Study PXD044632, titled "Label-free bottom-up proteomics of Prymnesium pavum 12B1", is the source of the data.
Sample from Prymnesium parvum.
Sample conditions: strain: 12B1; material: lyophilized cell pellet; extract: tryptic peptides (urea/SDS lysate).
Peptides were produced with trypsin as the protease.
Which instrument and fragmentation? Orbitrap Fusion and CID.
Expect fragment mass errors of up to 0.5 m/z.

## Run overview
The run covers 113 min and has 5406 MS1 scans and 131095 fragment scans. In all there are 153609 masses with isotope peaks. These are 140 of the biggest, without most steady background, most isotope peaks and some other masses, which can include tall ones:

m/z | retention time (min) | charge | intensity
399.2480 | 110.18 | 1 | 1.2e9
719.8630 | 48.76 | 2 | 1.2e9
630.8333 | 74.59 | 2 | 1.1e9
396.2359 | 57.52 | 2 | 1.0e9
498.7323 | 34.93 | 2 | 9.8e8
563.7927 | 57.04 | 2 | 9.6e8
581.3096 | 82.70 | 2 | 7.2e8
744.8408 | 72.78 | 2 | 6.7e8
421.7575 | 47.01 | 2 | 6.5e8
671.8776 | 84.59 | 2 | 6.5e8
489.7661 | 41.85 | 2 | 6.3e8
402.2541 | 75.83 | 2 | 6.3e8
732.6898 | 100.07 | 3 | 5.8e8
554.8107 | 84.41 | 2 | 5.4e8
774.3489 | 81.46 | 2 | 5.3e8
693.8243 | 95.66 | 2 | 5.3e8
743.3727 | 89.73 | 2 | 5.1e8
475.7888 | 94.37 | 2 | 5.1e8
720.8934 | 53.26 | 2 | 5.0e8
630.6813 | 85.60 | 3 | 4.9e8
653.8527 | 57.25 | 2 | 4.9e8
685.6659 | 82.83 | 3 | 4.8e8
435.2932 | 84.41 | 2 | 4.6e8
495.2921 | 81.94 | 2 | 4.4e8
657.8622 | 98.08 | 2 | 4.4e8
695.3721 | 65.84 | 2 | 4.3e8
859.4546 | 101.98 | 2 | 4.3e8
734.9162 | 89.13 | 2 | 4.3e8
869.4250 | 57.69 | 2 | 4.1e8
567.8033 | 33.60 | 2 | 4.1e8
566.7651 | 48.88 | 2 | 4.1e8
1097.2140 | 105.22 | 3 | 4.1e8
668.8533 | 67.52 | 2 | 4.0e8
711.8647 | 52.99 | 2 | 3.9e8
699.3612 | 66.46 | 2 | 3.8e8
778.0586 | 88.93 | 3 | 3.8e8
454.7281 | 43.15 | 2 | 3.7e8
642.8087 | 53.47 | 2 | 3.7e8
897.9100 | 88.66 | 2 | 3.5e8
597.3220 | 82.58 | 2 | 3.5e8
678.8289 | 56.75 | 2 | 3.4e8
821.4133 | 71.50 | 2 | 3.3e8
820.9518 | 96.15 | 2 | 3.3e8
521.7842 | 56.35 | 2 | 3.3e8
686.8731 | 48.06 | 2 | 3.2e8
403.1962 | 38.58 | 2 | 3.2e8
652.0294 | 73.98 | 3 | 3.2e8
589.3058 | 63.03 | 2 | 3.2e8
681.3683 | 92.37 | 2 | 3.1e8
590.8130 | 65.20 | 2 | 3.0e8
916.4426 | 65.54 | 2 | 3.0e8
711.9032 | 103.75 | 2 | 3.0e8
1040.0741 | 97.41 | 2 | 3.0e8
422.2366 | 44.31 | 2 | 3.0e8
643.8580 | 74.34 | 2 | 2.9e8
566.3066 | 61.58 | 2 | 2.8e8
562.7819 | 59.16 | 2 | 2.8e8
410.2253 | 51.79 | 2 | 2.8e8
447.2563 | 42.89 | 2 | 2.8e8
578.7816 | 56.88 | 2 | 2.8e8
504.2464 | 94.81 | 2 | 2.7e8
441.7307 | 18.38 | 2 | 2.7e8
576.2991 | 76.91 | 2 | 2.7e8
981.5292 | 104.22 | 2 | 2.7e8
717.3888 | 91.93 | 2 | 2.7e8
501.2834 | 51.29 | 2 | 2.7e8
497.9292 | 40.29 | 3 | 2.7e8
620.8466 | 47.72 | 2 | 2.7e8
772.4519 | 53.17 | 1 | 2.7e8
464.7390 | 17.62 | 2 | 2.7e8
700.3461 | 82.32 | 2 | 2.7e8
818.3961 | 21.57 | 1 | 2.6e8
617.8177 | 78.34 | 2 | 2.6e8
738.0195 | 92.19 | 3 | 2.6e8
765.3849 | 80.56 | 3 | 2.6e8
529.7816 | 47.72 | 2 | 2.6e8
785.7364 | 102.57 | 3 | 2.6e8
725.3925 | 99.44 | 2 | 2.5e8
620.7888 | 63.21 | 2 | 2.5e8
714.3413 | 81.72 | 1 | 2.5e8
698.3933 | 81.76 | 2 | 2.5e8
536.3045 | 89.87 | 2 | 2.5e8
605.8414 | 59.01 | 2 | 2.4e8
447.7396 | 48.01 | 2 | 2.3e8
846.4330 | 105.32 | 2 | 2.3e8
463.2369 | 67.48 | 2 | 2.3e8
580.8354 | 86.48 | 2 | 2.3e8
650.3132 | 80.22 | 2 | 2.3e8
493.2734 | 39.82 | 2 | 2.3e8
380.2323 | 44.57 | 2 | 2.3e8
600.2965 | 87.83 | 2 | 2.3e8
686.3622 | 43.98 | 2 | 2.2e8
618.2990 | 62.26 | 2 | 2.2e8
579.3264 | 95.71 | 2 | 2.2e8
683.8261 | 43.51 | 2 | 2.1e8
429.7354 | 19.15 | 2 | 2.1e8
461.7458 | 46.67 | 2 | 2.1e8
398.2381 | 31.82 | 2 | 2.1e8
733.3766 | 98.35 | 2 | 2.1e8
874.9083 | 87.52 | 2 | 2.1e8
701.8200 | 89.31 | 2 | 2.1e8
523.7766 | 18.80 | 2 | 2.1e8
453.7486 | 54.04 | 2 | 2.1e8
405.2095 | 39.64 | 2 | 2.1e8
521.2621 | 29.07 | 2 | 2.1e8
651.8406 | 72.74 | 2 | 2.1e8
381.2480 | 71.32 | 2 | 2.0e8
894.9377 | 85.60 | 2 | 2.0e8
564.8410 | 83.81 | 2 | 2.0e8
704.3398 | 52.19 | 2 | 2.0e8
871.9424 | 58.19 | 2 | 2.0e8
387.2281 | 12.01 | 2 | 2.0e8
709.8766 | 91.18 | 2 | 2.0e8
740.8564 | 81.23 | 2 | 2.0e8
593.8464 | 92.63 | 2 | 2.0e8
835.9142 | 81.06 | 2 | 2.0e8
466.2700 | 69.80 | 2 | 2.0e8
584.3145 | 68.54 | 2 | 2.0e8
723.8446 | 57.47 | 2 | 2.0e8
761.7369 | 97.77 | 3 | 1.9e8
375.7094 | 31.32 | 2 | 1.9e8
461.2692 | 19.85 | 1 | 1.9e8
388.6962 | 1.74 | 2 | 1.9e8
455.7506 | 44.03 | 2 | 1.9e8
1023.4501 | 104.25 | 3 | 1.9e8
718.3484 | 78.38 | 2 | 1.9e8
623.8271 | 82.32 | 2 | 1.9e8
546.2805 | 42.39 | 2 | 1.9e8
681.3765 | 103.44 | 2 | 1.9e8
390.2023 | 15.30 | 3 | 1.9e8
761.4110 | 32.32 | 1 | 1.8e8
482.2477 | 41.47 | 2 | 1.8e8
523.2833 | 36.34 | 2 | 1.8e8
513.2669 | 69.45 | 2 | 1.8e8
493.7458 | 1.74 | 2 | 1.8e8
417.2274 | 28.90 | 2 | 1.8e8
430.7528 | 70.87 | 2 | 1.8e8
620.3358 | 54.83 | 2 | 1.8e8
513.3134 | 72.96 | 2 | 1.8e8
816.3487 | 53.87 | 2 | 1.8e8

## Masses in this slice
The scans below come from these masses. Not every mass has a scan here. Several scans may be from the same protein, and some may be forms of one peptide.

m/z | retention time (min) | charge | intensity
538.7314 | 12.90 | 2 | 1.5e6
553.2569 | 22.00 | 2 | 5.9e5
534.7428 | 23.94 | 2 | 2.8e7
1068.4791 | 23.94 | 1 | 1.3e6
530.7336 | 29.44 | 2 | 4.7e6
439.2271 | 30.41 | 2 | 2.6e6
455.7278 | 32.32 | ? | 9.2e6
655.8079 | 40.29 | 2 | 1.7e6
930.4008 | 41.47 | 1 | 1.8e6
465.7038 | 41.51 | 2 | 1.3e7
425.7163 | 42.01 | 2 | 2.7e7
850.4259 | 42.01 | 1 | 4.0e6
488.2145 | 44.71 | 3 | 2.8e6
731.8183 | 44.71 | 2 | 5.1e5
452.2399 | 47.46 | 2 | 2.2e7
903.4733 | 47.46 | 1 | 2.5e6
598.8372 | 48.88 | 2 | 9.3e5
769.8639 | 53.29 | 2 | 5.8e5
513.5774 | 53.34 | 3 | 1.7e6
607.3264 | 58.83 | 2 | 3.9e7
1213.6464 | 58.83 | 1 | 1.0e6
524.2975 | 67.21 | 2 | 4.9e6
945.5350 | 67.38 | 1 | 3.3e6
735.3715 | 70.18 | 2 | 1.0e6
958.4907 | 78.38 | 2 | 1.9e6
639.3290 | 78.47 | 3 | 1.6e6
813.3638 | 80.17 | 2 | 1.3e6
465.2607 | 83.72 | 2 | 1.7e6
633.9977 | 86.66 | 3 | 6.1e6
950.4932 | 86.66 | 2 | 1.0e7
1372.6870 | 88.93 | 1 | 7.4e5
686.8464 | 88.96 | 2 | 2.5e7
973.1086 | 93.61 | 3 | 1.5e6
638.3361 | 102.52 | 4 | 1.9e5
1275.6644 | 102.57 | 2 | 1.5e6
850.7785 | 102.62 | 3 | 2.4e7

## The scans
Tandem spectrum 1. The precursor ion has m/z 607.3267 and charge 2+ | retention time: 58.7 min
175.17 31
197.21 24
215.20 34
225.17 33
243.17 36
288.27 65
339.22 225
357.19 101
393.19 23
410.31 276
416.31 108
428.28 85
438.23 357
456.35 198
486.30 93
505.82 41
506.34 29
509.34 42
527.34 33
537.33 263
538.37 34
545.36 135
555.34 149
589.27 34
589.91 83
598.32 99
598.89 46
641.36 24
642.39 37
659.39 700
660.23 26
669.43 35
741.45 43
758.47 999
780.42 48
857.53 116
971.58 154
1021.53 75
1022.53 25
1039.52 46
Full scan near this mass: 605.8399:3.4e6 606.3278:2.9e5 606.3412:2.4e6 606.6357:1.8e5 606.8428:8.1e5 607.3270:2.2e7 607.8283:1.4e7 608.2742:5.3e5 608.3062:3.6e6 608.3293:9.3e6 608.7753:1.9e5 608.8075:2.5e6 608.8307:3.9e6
Fragment assignments:
y1 +R	175.17
y2 +I	288.27
y3 +Q	416.31
y4 +E	545.36
y5 +N	659.39
y6 +V	758.47
y7 +V	857.53
y8 +N	971.58
y8 2+	486.30
b2 +EL	243.17
b3 +N	357.19
b4 +V	456.35
b5 +V	555.34
b6 +N	669.43
b9 +EQI	1039.52
y5-NH3	642.39
y6-NH3	741.45
b2-H2O	225.17
b3-H2O	339.22
b4-H2O	438.23
b5-H2O	537.33
b7-H2O	780.42
b9-H2O	1021.53
a2	215.20
a4	428.28
p-H2O 2+	598.32
y5 iso1	660.23
Best hit: ELNVVNEQIR [near certain, 99%]
From: Acetohydroxy-acid reductoisomerase (AB1Y20_017061, A0AB34I7U5)

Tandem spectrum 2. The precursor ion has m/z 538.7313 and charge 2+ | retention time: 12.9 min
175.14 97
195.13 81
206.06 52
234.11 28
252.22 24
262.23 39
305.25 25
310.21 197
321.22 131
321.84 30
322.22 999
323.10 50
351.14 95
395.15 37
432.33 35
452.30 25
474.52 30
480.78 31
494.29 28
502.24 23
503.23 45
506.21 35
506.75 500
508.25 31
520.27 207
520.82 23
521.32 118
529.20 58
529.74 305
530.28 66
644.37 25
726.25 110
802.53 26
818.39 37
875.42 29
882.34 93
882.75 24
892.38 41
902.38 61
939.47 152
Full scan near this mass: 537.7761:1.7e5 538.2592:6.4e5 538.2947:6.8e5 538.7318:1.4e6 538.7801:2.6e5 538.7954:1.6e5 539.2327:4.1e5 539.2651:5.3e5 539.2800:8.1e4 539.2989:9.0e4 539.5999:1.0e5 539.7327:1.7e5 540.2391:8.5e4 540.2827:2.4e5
Fragment assignments:
y1 +R	175.14
y6	726.25
y8 +GV	882.34
y9 +G	939.47
b2 +HG	195.13
b3 +G	252.22
b4 +V	351.14
b5 +T	452.30
b9	902.38
b3-H2O	234.11
p-H2O 2+	529.74
Best hit: HGGVTGM[Oxidation]MDR [likely, 65%] or HGGVTGMM[Oxidation]DR [long shot, 35%]
Too few site-determining ions to place the modification firmly.
From: Acetohydroxy-acid reductoisomerase (AB1Y20_017061, A0AB34I7U5)

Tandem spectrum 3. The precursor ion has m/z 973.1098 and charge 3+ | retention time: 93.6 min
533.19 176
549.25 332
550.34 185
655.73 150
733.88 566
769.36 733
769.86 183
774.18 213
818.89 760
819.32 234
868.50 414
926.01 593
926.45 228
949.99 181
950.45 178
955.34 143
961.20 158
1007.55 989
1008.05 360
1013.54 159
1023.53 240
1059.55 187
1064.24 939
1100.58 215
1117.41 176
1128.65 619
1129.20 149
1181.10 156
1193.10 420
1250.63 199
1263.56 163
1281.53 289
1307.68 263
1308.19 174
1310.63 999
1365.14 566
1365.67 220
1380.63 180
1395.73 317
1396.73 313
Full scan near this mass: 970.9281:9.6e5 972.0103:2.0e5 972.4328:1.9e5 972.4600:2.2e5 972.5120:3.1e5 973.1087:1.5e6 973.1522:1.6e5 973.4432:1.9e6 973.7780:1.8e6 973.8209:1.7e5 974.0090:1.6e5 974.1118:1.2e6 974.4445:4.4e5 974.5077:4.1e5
Fragment assignments:
y8	926.45
y9 +S	1013.54
y10 +S	1100.58
y12 +PI	1310.63
y12 2+	655.73
y13 2+ +R	733.88
y14 2+ +A	769.36
y15 2+ +V	818.89
y16 2+ +V	868.50
y17 2+ +D	926.01
y18 2+ +Y	1007.55
y19 2+ +L	1064.24
y20 2+ +E	1128.65
y21 2+ +E	1193.10
y22 2+ +D	1250.63
y23 2+ +N	1307.68
y24 2+ +D	1365.14
b5	533.19
b11	1281.53
b12 +V	1380.63
b7-NH3	774.18
b11-H2O or b23 2+	1263.56
Best hit: TSDNDEELYDVVARPISSNYQAGMSR [near certain, 99%]
From: CHK kinase-like domain-containing protein (AB1Y20_002776, A0AB34JC41)

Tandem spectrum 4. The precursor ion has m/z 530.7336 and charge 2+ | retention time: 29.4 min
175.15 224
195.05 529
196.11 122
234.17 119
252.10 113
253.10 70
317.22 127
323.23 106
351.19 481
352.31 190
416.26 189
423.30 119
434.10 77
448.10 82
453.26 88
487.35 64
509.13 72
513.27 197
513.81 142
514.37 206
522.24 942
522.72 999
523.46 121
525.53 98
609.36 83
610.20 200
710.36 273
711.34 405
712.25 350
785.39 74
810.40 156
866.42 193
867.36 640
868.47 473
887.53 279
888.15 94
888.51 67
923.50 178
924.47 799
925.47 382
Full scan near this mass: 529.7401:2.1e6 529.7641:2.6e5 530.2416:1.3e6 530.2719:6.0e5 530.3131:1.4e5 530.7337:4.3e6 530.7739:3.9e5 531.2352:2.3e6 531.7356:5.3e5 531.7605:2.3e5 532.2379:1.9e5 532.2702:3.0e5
Fragment assignments:
y1 +R	175.15
y5	609.36
y6 +T	710.36
y8 +GV	866.42
y9 +G	923.50
b2 +HG	195.05
b3 +G	252.10
b4 +V	351.19
b6 +TG	509.13
y9-H2O 2+	453.26
b3-H2O	234.17
a4	323.23
p-NH3 2+	522.72
Best hit: HGGVTGMMDR [near certain, 99%]
From: Acetohydroxy-acid reductoisomerase (AB1Y20_017061, A0AB34I7U5)

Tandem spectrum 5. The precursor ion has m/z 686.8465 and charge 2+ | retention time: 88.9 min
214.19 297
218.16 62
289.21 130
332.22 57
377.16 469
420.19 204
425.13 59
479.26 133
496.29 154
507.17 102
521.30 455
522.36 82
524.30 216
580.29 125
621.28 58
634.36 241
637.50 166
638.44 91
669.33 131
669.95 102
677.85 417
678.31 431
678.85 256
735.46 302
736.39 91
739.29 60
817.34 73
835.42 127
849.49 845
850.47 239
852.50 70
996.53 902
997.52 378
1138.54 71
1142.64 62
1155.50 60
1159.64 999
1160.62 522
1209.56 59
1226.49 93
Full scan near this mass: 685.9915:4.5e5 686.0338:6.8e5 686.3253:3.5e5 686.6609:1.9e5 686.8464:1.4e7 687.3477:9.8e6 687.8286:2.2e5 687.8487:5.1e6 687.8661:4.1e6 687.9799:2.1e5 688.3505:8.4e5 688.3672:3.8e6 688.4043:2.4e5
Fragment assignments:
y2 +AK	218.16
y3 +A	289.21
y4 +M	420.19
y5 +T	521.30
y6 +L	634.36
y7 +T	735.46
y8 +N	849.49
y8 2+	425.13
y9 +F	996.53
y10 +Y	1159.64
y10 2+	580.29
y11 2+ +N	637.50
b2 +VN	214.19
b3 +Y	377.16
b4 +F	524.30
b6 +NT	739.29
b7 +L	852.50
b10 +TMA	1155.50
b11 +A	1226.49
y10-NH3	1142.64
b4-NH3	507.17
b5-NH3	621.28
b7-NH3	835.42
b10-NH3	1138.54
b11-NH3	1209.56
a4	496.29
p-H2O 2+	677.85
y5 iso1	522.36
y7 iso1	736.39
y8 iso1	850.47
y9 iso1	997.52
y10 iso1	1160.62
Best hit: VNYFNTLTMAAK [near certain, 99%]
From: Acetohydroxy-acid reductoisomerase (AB1Y20_017061, A0AB34I7U5)

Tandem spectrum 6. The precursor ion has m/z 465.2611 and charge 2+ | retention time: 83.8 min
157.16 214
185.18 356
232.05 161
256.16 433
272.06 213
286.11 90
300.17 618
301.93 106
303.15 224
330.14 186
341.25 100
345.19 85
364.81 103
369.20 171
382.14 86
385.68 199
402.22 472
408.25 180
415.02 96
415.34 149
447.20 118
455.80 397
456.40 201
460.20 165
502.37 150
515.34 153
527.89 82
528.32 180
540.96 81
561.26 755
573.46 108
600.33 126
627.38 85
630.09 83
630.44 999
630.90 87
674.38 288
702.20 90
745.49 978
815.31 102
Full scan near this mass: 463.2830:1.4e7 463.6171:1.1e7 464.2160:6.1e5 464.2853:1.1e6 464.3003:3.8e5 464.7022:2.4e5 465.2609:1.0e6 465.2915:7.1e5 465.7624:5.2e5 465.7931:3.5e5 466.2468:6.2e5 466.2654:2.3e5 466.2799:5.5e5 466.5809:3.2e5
Fragment assignments:
y2 +GR	232.05
y3 +A	303.15
y4 +V	402.22
y5 +L	515.34
y6 +D	630.44
b2 +LW	300.17
b3 +D	415.34
b4 +L	528.32
b5 +V	627.38
y1-H2O	157.16
y3-NH3	286.11
p-H2O 2+	455.80
Best hit: LWDLVAGR [near certain, 99%]
From: Pleiotropic regulator 1 (AB1Y20_006122, A0AB34J1P7)

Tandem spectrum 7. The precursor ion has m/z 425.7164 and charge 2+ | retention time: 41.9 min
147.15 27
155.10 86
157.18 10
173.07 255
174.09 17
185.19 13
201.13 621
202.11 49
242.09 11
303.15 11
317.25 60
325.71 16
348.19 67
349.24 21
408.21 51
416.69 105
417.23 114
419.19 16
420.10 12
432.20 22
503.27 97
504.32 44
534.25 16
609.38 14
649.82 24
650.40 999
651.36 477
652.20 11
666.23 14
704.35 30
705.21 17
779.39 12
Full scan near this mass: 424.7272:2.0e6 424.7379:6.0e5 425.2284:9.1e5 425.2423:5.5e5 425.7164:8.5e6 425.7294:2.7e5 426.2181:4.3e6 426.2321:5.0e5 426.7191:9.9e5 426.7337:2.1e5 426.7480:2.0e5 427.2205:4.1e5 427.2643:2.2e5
Fragment assignments:
y1 +K	147.15
y3 +GI	317.25
y4 +D	432.20
y5 +A	503.27
y6 +F	650.40
b2 +AE	201.13
b3 +F	348.19
b4 +A	419.19
b5 +D	534.25
b7 +GI	704.35
a2	173.07
p-H2O 2+	416.69
y5 iso1	504.32
y6 iso1	651.36
b7 iso1	705.21
Best hit: AEFADGIK [near certain, 99%]
From: Acetohydroxy-acid reductoisomerase (AB1Y20_017061, A0AB34I7U5)

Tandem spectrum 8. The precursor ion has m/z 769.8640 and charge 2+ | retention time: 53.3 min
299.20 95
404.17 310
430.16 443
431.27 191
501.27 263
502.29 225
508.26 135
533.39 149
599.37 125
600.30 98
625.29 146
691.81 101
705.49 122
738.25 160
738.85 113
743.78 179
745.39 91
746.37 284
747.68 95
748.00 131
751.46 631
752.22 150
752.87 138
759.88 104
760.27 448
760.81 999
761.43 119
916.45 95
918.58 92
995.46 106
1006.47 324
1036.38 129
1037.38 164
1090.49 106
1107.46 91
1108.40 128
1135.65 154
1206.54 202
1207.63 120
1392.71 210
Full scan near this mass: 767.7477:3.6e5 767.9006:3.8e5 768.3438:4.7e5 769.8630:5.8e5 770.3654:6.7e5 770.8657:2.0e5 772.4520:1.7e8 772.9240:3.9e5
Fragment assignments:
y4	404.17
y5 +E	533.39
y8 +NRD	918.58
y11 2+ +FAL	625.29
b5	508.26
b9	1006.47
b10 +E	1135.65
b11 +A	1206.54
b13 +GE	1392.71
p-H2O 2+	760.81
b11 iso1	1207.63
Best hit: TGMFALNRDEAGEK [near certain, 99%]
From: CHK kinase-like domain-containing protein (AB1Y20_002776, A0AB34JC41)

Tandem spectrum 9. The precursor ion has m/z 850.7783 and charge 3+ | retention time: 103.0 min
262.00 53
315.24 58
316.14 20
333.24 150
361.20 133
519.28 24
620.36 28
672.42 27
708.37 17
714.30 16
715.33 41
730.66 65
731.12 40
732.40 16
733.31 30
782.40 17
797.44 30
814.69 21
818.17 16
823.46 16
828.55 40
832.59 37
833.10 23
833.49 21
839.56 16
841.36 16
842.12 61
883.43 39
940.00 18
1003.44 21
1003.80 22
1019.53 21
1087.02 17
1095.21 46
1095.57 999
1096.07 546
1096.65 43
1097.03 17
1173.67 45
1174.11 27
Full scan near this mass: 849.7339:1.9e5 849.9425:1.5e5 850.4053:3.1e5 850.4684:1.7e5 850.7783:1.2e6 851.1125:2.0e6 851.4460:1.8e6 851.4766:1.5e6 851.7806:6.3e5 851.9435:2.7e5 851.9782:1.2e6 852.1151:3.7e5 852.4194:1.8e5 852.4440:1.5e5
Fragment assignments:
y10	1003.44
y17 2+	883.43
y21 2+	1095.57
y23 2+ +GV	1173.67
b3 +GFG	262.00
b4 +V	361.20
b7 +PTL	672.42
a4	333.24
a9	828.55
Best hit: GFGVPTLIAVHPENDPYGVGLAQAK [very likely, 90%]
From: Acetohydroxy-acid reductoisomerase (AB1Y20_017061, A0AB34I7U5)

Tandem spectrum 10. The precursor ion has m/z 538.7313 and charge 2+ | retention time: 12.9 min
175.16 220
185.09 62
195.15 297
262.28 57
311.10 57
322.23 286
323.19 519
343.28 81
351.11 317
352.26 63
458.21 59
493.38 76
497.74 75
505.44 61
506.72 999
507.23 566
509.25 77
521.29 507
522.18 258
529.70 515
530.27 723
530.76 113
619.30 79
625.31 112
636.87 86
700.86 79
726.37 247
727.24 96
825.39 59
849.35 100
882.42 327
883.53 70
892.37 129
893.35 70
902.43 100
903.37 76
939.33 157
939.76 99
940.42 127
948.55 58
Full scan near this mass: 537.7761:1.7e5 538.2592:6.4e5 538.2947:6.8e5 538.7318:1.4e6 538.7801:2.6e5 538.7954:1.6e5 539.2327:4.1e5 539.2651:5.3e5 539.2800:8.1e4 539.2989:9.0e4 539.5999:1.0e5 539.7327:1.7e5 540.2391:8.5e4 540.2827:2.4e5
Against scan 4, this peptide measures about 16.00 Da heavier. Recurring here: that scan's b2, b4, b6 and y1. Moved by the same mass: that scan's y5 to 625.31, y6 to 726.37, y8 to 882.42, y9 to 939.33.
Fragment assignments:
y1 +R	175.16
y5	625.31
y6 +T	726.37
y7 +V	825.39
y8 +G	882.42
y9 +G	939.33
b2 +HG	195.15
b4 +GV	351.11
b6 +TG	509.25
b9 +MM[Oxidation]D	902.43
a4	323.19
p-H2O 2+	529.70
b4 iso1	352.26
y6 iso1	727.24
y8 iso1	883.53
Best hit: HGGVTGMM[Oxidation]DR [toss-up, 50%] or HGGVTGM[Oxidation]MDR [toss-up, 50%]
Too few site-determining ions to place the modification firmly.
From: Acetohydroxy-acid reductoisomerase (AB1Y20_017061, A0AB34I7U5)

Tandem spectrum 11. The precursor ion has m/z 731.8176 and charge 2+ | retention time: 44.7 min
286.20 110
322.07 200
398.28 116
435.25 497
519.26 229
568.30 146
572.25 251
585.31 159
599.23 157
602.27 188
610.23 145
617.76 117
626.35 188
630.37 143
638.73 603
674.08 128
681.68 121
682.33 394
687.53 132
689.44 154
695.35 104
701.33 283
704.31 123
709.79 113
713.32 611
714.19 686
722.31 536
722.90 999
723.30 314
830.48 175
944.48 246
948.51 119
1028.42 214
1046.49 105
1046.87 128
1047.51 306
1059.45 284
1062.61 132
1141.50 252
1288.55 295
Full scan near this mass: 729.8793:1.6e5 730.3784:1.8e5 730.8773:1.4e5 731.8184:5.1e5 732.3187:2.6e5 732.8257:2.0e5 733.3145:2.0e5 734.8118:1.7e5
Fragment assignments:
y2 +FR	322.07
y3 +L	435.25
y4 +H	572.25
y5 +E	701.33
y6 +E	830.48
y7 +N	944.48
y8 +D	1059.45
y9 2+ +C[Carbamidomethyl]	610.23
y10 2+ +G	638.73
y11 2+ +S	682.33
b5	519.26
b9	1028.42
b10 +L	1141.50
b11 +F	1288.55
p-H2O 2+	722.90
Best hit: VSGC[Carbamidomethyl]DNEEHLFR [near certain, 99%]
From: CHK kinase-like domain-containing protein (AB1Y20_002776, A0AB34JC41)

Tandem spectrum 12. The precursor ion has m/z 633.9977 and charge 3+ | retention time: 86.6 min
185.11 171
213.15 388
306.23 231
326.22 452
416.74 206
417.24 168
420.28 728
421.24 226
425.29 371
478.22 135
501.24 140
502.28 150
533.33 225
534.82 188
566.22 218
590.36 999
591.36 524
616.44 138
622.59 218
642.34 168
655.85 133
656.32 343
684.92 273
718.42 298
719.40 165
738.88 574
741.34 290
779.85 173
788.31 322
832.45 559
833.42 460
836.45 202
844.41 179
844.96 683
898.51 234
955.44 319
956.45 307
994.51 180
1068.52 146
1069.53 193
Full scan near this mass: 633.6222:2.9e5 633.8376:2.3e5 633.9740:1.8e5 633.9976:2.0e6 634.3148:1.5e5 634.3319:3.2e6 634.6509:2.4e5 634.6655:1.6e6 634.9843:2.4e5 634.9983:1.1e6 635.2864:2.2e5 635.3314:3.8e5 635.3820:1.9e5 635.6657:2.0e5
Fragment assignments:
y2 +MR	306.23
y3 +N	420.28
y4 +L	533.33
y5 +G	590.36
y6 +Q	718.42
y7 +N	832.45
y7 2+	416.74
y10 2+ +QGL	566.22
y15 2+	788.31
y16 2+ +I	844.41
b2 +IV	213.15
b3 +I	326.22
b4 +V	425.29
b6 +GC[Carbamidomethyl]	642.34
b9 +GAQ	898.51
b10 +G	955.44
b10 2+	478.22
b11 +L	1068.52
b11 2+	534.82
b13 2+ +NQ	656.32
b15 2+ +GL	741.34
a2	185.11
y3 iso1	421.24
y6 iso1	719.40
Best hit: IVIVGC[Carbamidomethyl]GAQGLNQGLNMR [near certain, 99%]
From: Acetohydroxy-acid reductoisomerase (AB1Y20_017061, A0AB34I7U5)

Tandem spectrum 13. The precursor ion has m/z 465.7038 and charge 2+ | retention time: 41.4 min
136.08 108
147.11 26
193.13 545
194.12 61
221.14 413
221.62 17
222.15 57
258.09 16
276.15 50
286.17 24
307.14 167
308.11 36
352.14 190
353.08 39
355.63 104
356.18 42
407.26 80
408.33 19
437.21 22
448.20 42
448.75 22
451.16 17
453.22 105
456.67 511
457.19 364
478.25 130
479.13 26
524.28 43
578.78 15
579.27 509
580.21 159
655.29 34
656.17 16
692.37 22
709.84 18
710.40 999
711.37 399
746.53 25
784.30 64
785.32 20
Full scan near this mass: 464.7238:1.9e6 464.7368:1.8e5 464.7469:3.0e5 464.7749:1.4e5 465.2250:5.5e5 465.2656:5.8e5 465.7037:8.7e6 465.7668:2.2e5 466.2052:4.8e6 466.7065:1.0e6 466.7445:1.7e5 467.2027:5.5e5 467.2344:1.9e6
Fragment assignments:
y1 +K	147.11
y2 +E	276.15
y3 +M	407.26
y4 +A	478.25
y5 +T	579.27
y6 +M	710.40
y6 2+	355.63
y7 2+ +Y	437.21
b2 +GY	221.14
b3 +M	352.14
b4 +T	453.22
b5 +A	524.28
b6 +M	655.29
b7 +E	784.30
y6-H2O	692.37
a2	193.13
p-H2O 2+	456.67
immonium Y	136.08
b3 iso1	353.08
y3 iso1	408.33
y4 iso1	479.13
y5 iso1	580.21
b6 iso1	656.17
y6 iso1	711.37
b7 iso1	785.32
Best hit: GYMTAMEK [near certain, 99%]
From: Acetohydroxy-acid reductoisomerase (AB1Y20_017061, A0AB34I7U5)

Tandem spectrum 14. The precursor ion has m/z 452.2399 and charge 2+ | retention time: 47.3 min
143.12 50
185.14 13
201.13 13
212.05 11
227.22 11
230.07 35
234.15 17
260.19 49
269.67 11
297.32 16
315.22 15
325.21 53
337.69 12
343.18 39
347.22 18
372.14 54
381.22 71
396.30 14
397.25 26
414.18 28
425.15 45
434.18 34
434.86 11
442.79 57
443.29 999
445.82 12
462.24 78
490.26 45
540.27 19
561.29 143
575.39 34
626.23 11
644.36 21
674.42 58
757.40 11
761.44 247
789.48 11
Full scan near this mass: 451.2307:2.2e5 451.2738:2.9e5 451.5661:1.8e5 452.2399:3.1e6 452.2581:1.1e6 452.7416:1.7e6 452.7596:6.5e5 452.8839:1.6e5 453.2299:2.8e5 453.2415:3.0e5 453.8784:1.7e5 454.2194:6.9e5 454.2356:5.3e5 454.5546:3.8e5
Fragment assignments:
y2 +LK	260.19
y4 +DD	490.26
y5 +A	561.29
y6 +L	674.42
y7 +S	761.44
y7 2+	381.22
b2 +AA	143.12
b3 +S	230.07
b4 +L	343.18
b5 +A	414.18
b7 +DD	644.36
b8 +L	757.40
b4-H2O	325.21
b5-NH3	397.25
p-H2O 2+	443.29
Best hit: AASLADDLK [near certain, 99%]
From: Acetohydroxy-acid reductoisomerase (AB1Y20_017061, A0AB34I7U5)

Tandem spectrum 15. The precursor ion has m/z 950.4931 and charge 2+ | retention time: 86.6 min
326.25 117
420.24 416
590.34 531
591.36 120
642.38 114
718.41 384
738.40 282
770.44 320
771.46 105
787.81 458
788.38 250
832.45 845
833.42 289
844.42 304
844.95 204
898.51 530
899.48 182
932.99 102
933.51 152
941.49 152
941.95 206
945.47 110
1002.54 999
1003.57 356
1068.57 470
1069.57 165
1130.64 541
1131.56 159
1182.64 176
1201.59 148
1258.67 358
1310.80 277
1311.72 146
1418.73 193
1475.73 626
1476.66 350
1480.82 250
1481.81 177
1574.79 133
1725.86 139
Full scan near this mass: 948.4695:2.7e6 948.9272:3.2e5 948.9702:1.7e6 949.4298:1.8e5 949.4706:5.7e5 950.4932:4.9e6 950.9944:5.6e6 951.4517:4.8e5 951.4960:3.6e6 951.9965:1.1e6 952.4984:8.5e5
Same neutral mass as scan 12, at another charge and at about the same time. Recurring here: that scan's b6, b9, b11, y3, y5, y6, y7 and y16 2+.
Fragment assignments:
y3 +NMR	420.24
y5 +GL	590.34
y6 +Q	718.41
y7 +N	832.45
y8 +L	945.47
y9 +G	1002.54
y10 +Q	1130.64
y11 +A	1201.59
y12 +G	1258.67
y13 +C[Carbamidomethyl]	1418.73
y14 +G	1475.73
y14 2+	738.40
y15 +V	1574.79
y15 2+	787.81
y16 2+ +I	844.42
b3 +IVI	326.25
b6 +VGC[Carbamidomethyl]	642.38
b8 +GA	770.44
b9 +Q	898.51
b11 +GL	1068.57
b12 +N	1182.64
b13 +Q	1310.80
b15 +GL	1480.82
b17 +NM	1725.86
p-H2O 2+	941.49
y5 iso1	591.36
b8 iso1	771.46
y7 iso1	833.42
b9 iso1	899.48
y9 iso1	1003.57
b11 iso1	1069.57
y10 iso1	1131.56
b13 iso1	1311.72
y14 iso1	1476.66
b15 iso1	1481.81
Best hit: IVIVGC[Carbamidomethyl]GAQGLNQGLNMR [near certain, 99%]
From: Acetohydroxy-acid reductoisomerase (AB1Y20_017061, A0AB34I7U5)

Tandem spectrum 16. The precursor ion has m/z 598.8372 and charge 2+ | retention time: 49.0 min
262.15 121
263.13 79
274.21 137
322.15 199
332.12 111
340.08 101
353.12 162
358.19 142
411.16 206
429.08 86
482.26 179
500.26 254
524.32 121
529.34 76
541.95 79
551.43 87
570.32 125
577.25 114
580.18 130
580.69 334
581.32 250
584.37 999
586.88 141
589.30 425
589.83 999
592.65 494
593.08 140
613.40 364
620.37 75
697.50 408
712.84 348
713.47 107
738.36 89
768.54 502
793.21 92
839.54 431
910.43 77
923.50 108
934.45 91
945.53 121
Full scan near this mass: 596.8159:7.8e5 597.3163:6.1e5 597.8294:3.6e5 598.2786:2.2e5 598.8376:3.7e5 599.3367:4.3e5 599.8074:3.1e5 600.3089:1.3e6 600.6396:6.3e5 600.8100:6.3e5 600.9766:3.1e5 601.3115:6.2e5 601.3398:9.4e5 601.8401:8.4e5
Fragment assignments:
y2 +VR	274.21
y6	584.37
y7 +L	697.50
y8 +A	768.54
y9 +A	839.54
y10 +A	910.43
b5	358.19
b7 +AA	500.26
b8 +L	613.40
b12	923.50
b6-H2O	411.16
b7-H2O	482.26
p-H2O 2+	589.83
Best hit: ASAGAAALPAAAVR [very likely, 90%]
From: Non-specific serine/threonine protein kinase (AB1Y20_020317, A0AB34JXT8)

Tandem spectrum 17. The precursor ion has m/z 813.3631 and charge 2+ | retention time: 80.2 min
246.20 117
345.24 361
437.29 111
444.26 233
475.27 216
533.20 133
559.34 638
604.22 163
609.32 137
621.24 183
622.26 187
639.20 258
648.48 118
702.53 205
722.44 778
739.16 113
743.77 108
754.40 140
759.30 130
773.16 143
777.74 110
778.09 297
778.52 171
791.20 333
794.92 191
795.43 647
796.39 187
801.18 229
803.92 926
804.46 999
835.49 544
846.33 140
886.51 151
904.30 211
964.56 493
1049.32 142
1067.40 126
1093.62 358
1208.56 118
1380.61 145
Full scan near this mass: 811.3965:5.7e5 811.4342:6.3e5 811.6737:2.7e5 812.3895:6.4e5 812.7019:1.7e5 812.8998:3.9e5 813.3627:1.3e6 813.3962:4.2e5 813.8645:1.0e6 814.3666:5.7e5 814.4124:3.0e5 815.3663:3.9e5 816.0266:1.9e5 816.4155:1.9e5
Fragment assignments:
y2 +AR	246.20
y3 +V	345.24
y4 +V	444.26
y5 +D	559.34
y6 +Y	722.44
y7 +L	835.49
y8 +E	964.56
y9 +E	1093.62
y10 +D	1208.56
b5	533.20
b7 +EE	791.20
b8 +L	904.30
b9 +Y	1067.40
b12 +DVV	1380.61
p-H2O 2+	804.46
Best hit: TSDNDEELYDVVAR [near certain, 99%]
From: CHK kinase-like domain-containing protein (AB1Y20_002776, A0AB34JC41)

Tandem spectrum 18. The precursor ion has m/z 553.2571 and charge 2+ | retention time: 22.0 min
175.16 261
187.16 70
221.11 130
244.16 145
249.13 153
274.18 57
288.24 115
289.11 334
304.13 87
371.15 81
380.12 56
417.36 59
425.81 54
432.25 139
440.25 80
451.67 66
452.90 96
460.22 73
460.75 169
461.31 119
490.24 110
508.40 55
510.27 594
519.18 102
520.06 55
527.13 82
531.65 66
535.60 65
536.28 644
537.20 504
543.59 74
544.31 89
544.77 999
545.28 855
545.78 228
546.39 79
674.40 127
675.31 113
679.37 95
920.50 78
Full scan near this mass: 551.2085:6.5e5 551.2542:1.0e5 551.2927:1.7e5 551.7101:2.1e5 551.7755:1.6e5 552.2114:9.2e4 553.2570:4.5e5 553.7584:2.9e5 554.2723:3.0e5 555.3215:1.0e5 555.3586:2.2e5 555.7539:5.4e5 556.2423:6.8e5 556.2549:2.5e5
Fragment assignments:
y1 +R	175.16
y5	545.28
y6 +E	674.40
y9 2+ +SGT	460.22
b2 +GE	187.16
b3 +S	274.18
y4 or b5	432.25
p-H2O 2+	544.31
Best hit: GESGTEIEGAR [near certain, 99%]
From: Non-specific serine/threonine protein kinase (AB1Y20_020317, A0AB34JXT8)

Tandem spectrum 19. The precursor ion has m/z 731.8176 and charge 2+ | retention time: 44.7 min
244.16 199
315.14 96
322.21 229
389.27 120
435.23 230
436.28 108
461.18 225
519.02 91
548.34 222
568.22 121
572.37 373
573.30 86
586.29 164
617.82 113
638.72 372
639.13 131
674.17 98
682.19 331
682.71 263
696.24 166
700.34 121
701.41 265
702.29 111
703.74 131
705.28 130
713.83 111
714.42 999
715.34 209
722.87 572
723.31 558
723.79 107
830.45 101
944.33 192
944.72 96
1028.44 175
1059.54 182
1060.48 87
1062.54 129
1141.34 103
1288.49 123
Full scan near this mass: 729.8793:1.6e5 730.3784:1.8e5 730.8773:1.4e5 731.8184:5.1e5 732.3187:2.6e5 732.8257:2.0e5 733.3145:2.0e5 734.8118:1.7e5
Same precursor as scan 11 and at about the same time. Recurring here: scan 11's y2, y3, y4, y5, y6, y8, y10 2+ and y11 2+.
Fragment assignments:
y2 +FR	322.21
y3 +L	435.23
y4 +H	572.37
y5 +E	701.41
y6 +E	830.45
y8 +DN	1059.54
y10 2+ +GC[Carbamidomethyl]	638.72
y11 2+ +S	682.19
b3 +VSG	244.16
b9	1028.44
b11 +LF	1288.49
p-H2O 2+	722.87
y4 iso1	573.30
y5 iso1	702.29
y8 iso1	1060.48
Best hit: VSGC[Carbamidomethyl]DNEEHLFR [near certain, 99%]
From: CHK kinase-like domain-containing protein (AB1Y20_002776, A0AB34JC41)

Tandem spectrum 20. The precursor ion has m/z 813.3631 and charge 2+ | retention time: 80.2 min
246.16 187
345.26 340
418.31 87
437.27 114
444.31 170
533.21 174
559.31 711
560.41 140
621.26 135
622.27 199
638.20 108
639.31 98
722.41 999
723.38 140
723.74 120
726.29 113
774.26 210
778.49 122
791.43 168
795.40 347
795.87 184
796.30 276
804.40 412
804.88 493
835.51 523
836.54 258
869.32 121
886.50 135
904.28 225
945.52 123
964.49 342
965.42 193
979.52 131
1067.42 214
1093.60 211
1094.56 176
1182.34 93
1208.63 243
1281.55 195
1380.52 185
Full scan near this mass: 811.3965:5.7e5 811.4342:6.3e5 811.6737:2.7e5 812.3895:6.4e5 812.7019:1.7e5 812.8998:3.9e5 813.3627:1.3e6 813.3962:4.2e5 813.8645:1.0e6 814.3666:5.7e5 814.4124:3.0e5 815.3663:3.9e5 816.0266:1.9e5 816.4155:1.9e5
The same precursor as scan 17 and at about the same time. Shared peaks include scan 17's y3, y4, y5, y6, y7, y8, y9 and y10.
Fragment assignments:
y2 +AR	246.16
y3 +V	345.26
y4 +V	444.31
y5 +D	559.31
y6 +Y	722.41
y7 +L	835.51
y8 +E	964.49
y9 +E	1093.60
y10 +D	1208.63
b5	533.21
b7 +EE	791.43
b8 +L	904.28
b9 +Y	1067.42
b10 +D	1182.34
b11 +V	1281.55
b12 +V	1380.52
b7-NH3	774.26
b4 or y7 2+	418.31
p-H2O 2+	804.40
y5 iso1	560.41
y6 iso1	723.38
y7 iso1	836.54
y8 iso1	965.42
y9 iso1	1094.56
Best hit: TSDNDEELYDVVAR [near certain, 99%]
From: CHK kinase-like domain-containing protein (AB1Y20_002776, A0AB34JC41)

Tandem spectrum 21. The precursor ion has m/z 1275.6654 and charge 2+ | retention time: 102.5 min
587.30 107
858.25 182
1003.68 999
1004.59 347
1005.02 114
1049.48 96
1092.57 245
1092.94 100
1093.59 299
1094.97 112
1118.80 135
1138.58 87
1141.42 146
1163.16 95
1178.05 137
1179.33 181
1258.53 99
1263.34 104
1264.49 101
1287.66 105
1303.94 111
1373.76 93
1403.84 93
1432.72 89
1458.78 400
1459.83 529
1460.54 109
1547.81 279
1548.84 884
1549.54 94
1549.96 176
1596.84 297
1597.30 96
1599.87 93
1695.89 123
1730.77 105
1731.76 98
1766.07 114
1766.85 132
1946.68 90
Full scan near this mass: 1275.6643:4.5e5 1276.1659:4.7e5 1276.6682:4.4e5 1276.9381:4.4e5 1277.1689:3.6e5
Fragment assignments:
y6	587.30
y10	1003.68
y11 +D	1118.80
y14 +PEN	1458.78
y17 +AVH	1766.07
b11	1092.57
b14 +PEN	1432.72
b15 +D	1547.81
y10 iso1	1004.59
Best hit: GFGVPTLIAVHPENDPYGVGLAQAK [toss-up, 60%] or another sequence or form [toss-up, 40%]
From: Acetohydroxy-acid reductoisomerase (AB1Y20_017061, A0AB34I7U5), if the peptide is right

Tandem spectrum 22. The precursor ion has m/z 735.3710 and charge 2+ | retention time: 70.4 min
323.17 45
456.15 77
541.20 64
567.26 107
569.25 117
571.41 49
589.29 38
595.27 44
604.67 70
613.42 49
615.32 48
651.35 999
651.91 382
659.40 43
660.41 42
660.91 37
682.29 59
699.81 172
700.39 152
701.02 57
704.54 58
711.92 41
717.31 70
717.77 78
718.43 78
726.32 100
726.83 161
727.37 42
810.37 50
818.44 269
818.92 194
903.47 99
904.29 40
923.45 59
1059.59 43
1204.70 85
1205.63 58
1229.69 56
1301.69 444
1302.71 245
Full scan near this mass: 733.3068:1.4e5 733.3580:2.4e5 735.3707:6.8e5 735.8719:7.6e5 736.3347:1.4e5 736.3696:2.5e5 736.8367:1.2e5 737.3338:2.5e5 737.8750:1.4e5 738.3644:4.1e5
Fragment assignments:
y5	567.26
y6 +D	682.29
y7 +Q	810.37
y8 +I	923.45
y11 +PLA	1204.70
y12 +P	1301.69
y12 2+	651.35
y13 2+ +P	699.81
b7	660.41
b9 +QD	903.47
p-H2O 2+	726.32
b9 iso1	904.29
y11 iso1	1205.63
y12 iso1	1302.71
Best hit: APPPLAIQDMSSSR [near certain, 99%]
From: Pleiotropic regulator 1 (AB1Y20_006122, A0AB34J1P7)

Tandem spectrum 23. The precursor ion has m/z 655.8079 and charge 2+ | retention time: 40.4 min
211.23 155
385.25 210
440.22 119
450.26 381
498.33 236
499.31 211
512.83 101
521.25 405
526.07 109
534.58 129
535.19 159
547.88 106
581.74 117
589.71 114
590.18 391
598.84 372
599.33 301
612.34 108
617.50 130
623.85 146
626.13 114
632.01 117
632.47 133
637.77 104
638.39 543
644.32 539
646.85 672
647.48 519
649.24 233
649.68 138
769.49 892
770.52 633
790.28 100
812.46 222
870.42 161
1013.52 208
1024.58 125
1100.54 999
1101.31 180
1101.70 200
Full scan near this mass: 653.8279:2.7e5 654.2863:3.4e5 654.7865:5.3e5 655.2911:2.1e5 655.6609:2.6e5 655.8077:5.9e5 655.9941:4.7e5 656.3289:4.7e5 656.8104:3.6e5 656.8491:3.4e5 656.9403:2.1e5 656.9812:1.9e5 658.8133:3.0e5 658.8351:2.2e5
Fragment assignments:
y4	450.26
y5 +A	521.25
y6 +Q	649.24
y7 +Y	812.46
y9 +SN	1013.52
y10 +S	1100.54
b2 +PI	211.23
b4 +SS	385.25
b5 +N	499.31
y9-H2O 2+	498.33
b6-H2O	644.32
p-H2O 2+	646.85
Best hit: PISSNYQAGMSR [near certain, 99%]
From: CHK kinase-like domain-containing protein (AB1Y20_002776, A0AB34JC41)

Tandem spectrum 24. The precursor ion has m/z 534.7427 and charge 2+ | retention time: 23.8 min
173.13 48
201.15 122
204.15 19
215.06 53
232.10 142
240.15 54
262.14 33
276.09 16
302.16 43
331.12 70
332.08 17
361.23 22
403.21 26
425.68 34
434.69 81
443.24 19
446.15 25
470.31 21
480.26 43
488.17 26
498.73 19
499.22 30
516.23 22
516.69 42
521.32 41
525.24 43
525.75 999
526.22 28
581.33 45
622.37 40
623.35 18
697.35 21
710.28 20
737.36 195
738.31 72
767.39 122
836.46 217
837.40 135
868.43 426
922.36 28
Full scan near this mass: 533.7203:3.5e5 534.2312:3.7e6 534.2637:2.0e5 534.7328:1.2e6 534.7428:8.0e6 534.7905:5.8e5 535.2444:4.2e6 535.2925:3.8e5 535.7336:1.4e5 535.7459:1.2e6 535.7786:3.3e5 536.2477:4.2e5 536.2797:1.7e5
Fragment assignments:
y2 +EK	276.09
y4 +GF	480.26
y5 +T	581.33
y6 +E	710.28
y7 +G	767.39
y8 +T	868.43
y8 2+	434.69
y9 2+ +E	499.22
b2 +AE	201.15
b3 +T	302.16
b5 +GE	488.17
b9	922.36
b5-H2O	470.31
a2	173.13
a4	331.12
p-H2O 2+	525.75
Best hit: AETGETGFEK [near certain, 99%]
From: Acetohydroxy-acid reductoisomerase (AB1Y20_017061, A0AB34I7U5)

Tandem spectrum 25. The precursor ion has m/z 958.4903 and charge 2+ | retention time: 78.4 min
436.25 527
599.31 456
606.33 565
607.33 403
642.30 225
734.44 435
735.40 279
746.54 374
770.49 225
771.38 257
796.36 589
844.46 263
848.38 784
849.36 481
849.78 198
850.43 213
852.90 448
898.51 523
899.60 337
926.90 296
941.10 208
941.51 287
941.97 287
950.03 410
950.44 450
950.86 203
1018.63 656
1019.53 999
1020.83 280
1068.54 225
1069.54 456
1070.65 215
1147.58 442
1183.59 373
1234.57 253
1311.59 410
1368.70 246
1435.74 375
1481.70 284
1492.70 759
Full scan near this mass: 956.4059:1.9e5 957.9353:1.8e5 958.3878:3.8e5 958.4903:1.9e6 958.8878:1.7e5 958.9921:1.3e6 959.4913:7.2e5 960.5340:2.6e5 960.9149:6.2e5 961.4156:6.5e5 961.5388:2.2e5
Compared with scan 15, the neutral mass is about 15.99 Da heavier. The peaks in common include that scan's b6, b8, b9 and b11. Moved by the same mass: that scan's y3 to 436.25, y5 to 606.33, y6 to 734.44, y7 to 848.38, y9 to 1018.63.
Fragment assignments:
y3 +NM[Oxidation]R	436.25
y5 +GL	606.33
y6 +Q	734.44
y7 +N	848.38
y9 +GL	1018.63
y14 2+	746.54
b6	642.30
b8 +GA	770.49
b9 +Q	898.51
b11 +GL	1068.54
y7 iso1	849.36
b9 iso1	899.60
Best hit: IVIVGC[Carbamidomethyl]GAQGLNQGLNM[Oxidation]R [near certain, 99%]
From: Acetohydroxy-acid reductoisomerase (AB1Y20_017061, A0AB34I7U5)

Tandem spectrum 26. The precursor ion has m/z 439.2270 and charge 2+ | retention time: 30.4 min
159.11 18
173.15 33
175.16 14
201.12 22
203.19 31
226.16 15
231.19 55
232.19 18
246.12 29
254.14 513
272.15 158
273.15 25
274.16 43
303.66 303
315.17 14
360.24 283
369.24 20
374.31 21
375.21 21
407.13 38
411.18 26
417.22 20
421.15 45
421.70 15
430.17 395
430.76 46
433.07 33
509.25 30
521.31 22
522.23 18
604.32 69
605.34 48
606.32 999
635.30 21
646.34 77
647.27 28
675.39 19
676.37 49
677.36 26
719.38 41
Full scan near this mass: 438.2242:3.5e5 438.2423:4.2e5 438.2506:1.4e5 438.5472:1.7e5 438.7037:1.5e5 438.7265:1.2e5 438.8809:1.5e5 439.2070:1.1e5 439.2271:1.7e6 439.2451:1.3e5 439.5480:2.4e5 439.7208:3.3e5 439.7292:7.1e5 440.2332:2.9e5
Fragment assignments:
y1 +R	175.16
y4 +YNG	509.25
y5 +P	606.32
y5 2+	303.66
y6 +L	719.38
y6 2+	360.24
b2 +GT	159.11
b3 +L	272.15
b4 +P	369.24
b6 +YN	646.34
b3-H2O	254.14
p-H2O 2+	430.17
b6 iso1	647.27
Best hit: GTLPYNGR [near certain, 99%]
From: CHK kinase-like domain-containing protein (AB1Y20_002776, A0AB34JC41)

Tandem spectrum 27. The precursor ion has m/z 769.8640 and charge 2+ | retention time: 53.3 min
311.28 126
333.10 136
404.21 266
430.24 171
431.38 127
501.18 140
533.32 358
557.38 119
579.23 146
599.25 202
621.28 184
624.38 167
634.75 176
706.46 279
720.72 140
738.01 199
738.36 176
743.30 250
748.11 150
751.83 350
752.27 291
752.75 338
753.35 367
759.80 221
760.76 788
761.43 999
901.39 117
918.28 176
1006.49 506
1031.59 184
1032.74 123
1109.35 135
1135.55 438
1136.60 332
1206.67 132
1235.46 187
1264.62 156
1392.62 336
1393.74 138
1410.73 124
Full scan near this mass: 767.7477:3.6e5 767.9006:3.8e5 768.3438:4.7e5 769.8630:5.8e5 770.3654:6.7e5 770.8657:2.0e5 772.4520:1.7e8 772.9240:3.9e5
The same precursor as scan 8 and at about the same time. The peaks in common include that scan's b9, b10, b11, b13, y4 and y5.
Fragment assignments:
y3 +GEK	333.10
y4 +A	404.21
y5 +E	533.32
y9	1031.59
b6	621.28
b9 +NRD	1006.49
b10 +E	1135.55
b11 +A	1206.67
b13 +GE	1392.62
y8-NH3	901.39
p-H2O 2+	760.76
y9 iso1	1032.74
b10 iso1	1136.60
b13 iso1	1393.74
Best hit: TGMFALNRDEAGEK [very likely, 90%]
From: CHK kinase-like domain-containing protein (AB1Y20_002776, A0AB34JC41)

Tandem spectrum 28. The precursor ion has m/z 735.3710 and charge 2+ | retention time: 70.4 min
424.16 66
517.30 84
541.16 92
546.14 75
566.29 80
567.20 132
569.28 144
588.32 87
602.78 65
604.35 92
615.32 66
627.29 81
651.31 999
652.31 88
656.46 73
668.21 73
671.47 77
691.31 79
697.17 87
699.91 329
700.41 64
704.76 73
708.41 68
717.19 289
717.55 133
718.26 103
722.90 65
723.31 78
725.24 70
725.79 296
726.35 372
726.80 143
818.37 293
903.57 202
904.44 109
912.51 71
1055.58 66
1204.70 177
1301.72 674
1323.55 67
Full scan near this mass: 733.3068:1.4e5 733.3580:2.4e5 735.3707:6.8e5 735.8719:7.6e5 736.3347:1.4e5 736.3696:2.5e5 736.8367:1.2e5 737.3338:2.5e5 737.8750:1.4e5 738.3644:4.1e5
The same precursor as scan 22 and at about the same time. Shared peaks include that scan's b9, y5, y11, y12, y12 2+ and y13 2+.
Fragment assignments:
y5	567.20
y11	1204.70
y11 2+	602.78
y12 +P	1301.72
y12 2+	651.31
y13 2+ +P	699.91
b9	903.57
p-H2O 2+	726.35
b9 iso1	904.44
Best hit: APPPLAIQDMSSSR [very likely, 90%]
From: Pleiotropic regulator 1 (AB1Y20_006122, A0AB34J1P7)

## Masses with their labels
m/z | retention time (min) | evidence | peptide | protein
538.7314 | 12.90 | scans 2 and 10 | HGGVTGM[Oxidation]MDR (site uncertain) | Acetohydroxy-acid reductoisomerase (A0AB34I7U5)
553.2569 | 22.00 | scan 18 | GESGTEIEGAR | Non-specific serine/threonine protein kinase (A0AB34JXT8)
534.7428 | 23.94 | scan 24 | AETGETGFEK | Acetohydroxy-acid reductoisomerase (A0AB34I7U5)
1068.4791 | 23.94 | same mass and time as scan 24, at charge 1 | AETGETGFEK | Acetohydroxy-acid reductoisomerase (A0AB34I7U5)
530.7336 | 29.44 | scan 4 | HGGVTGMMDR | Acetohydroxy-acid reductoisomerase (A0AB34I7U5)
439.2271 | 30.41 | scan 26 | GTLPYNGR | CHK kinase-like domain-containing protein (A0AB34JC41)
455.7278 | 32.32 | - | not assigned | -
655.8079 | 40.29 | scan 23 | PISSNYQAGMSR | CHK kinase-like domain-containing protein (A0AB34JC41)
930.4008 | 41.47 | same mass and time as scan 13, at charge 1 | GYMTAMEK | Acetohydroxy-acid reductoisomerase (A0AB34I7U5)
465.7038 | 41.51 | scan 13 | GYMTAMEK | Acetohydroxy-acid reductoisomerase (A0AB34I7U5)
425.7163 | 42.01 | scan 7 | AEFADGIK | Acetohydroxy-acid reductoisomerase (A0AB34I7U5)
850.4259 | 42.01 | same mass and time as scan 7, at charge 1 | AEFADGIK | Acetohydroxy-acid reductoisomerase (A0AB34I7U5)
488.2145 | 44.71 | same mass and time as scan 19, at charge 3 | VSGC[Carbamidomethyl]DNEEHLFR | CHK kinase-like domain-containing protein (A0AB34JC41)
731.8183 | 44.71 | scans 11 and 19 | VSGC[Carbamidomethyl]DNEEHLFR | CHK kinase-like domain-containing protein (A0AB34JC41)
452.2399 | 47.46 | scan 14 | AASLADDLK | Acetohydroxy-acid reductoisomerase (A0AB34I7U5)
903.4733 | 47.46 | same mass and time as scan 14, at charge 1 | AASLADDLK | Acetohydroxy-acid reductoisomerase (A0AB34I7U5)
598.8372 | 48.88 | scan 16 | ASAGAAALPAAAVR | Non-specific serine/threonine protein kinase (A0AB34JXT8)
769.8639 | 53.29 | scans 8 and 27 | TGMFALNRDEAGEK | CHK kinase-like domain-containing protein (A0AB34JC41)
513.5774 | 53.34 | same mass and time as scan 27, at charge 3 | TGMFALNRDEAGEK | CHK kinase-like domain-containing protein (A0AB34JC41)
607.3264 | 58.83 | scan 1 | ELNVVNEQIR | Acetohydroxy-acid reductoisomerase (A0AB34I7U5)
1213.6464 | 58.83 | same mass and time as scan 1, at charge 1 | ELNVVNEQIR | Acetohydroxy-acid reductoisomerase (A0AB34I7U5)
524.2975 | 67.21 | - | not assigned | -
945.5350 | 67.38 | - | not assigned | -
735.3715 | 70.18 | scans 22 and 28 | APPPLAIQDMSSSR | Pleiotropic regulator 1 (A0AB34J1P7)
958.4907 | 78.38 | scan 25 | IVIVGC[Carbamidomethyl]GAQGLNQGLNM[Oxidation]R | Acetohydroxy-acid reductoisomerase (A0AB34I7U5)
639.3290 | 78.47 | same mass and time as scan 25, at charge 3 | IVIVGC[Carbamidomethyl]GAQGLNQGLNM[Oxidation]R | Acetohydroxy-acid reductoisomerase (A0AB34I7U5)
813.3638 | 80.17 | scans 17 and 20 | TSDNDEELYDVVAR | CHK kinase-like domain-containing protein (A0AB34JC41)
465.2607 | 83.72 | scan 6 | LWDLVAGR | Pleiotropic regulator 1 (A0AB34J1P7)
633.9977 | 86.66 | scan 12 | IVIVGC[Carbamidomethyl]GAQGLNQGLNMR | Acetohydroxy-acid reductoisomerase (A0AB34I7U5)
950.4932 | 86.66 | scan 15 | IVIVGC[Carbamidomethyl]GAQGLNQGLNMR | Acetohydroxy-acid reductoisomerase (A0AB34I7U5)
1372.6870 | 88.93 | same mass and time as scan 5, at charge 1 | VNYFNTLTMAAK | Acetohydroxy-acid reductoisomerase (A0AB34I7U5)
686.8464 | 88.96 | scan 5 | VNYFNTLTMAAK | Acetohydroxy-acid reductoisomerase (A0AB34I7U5)
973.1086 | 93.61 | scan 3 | TSDNDEELYDVVARPISSNYQAGMSR | CHK kinase-like domain-containing protein (A0AB34JC41)
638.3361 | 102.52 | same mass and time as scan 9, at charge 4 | GFGVPTLIAVHPENDPYGVGLAQAK | Acetohydroxy-acid reductoisomerase (A0AB34I7U5)
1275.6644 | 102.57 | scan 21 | GFGVPTLIAVHPENDPYGVGLAQAK (uncertain) | Acetohydroxy-acid reductoisomerase (A0AB34I7U5), if the peptide is right
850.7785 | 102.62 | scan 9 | GFGVPTLIAVHPENDPYGVGLAQAK | Acetohydroxy-acid reductoisomerase (A0AB34I7U5)

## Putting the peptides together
- Scans 1, 2, 4, 5, 7, 9, 10, 12, 13, 14, 15, 24 and 25: 9 peptides of Acetohydroxy-acid reductoisomerase (AB1Y20_017061, A0AB34I7U5). These scans cover residues 4-15, 28-35, 42-59, 170-194, 269-278, 287-295, 334-343, 461-470 and 483-490 of its 496 residues. Scan 21 may belong here too.
- Scans 3, 8, 11, 17, 19, 20, 23, 26 and 27: 6 peptides of CHK kinase-like domain-containing protein (AB1Y20_002776, A0AB34JC41). These scans cover residues 21-46, 110-117, 234-245 and 454-467 of its 511 residues.
- Scans 6, 22 and 28: 2 peptides of Pleiotropic regulator 1 (AB1Y20_006122, A0AB34J1P7). These scans cover residues 70-83 and 287-294 of its 444 residues.
- Scans 16 and 18: 2 peptides of Non-specific serine/threonine protein kinase (AB1Y20_020317, A0AB34JXT8). These scans cover residues 962-972 and 1951-1964 of its 3121 residues.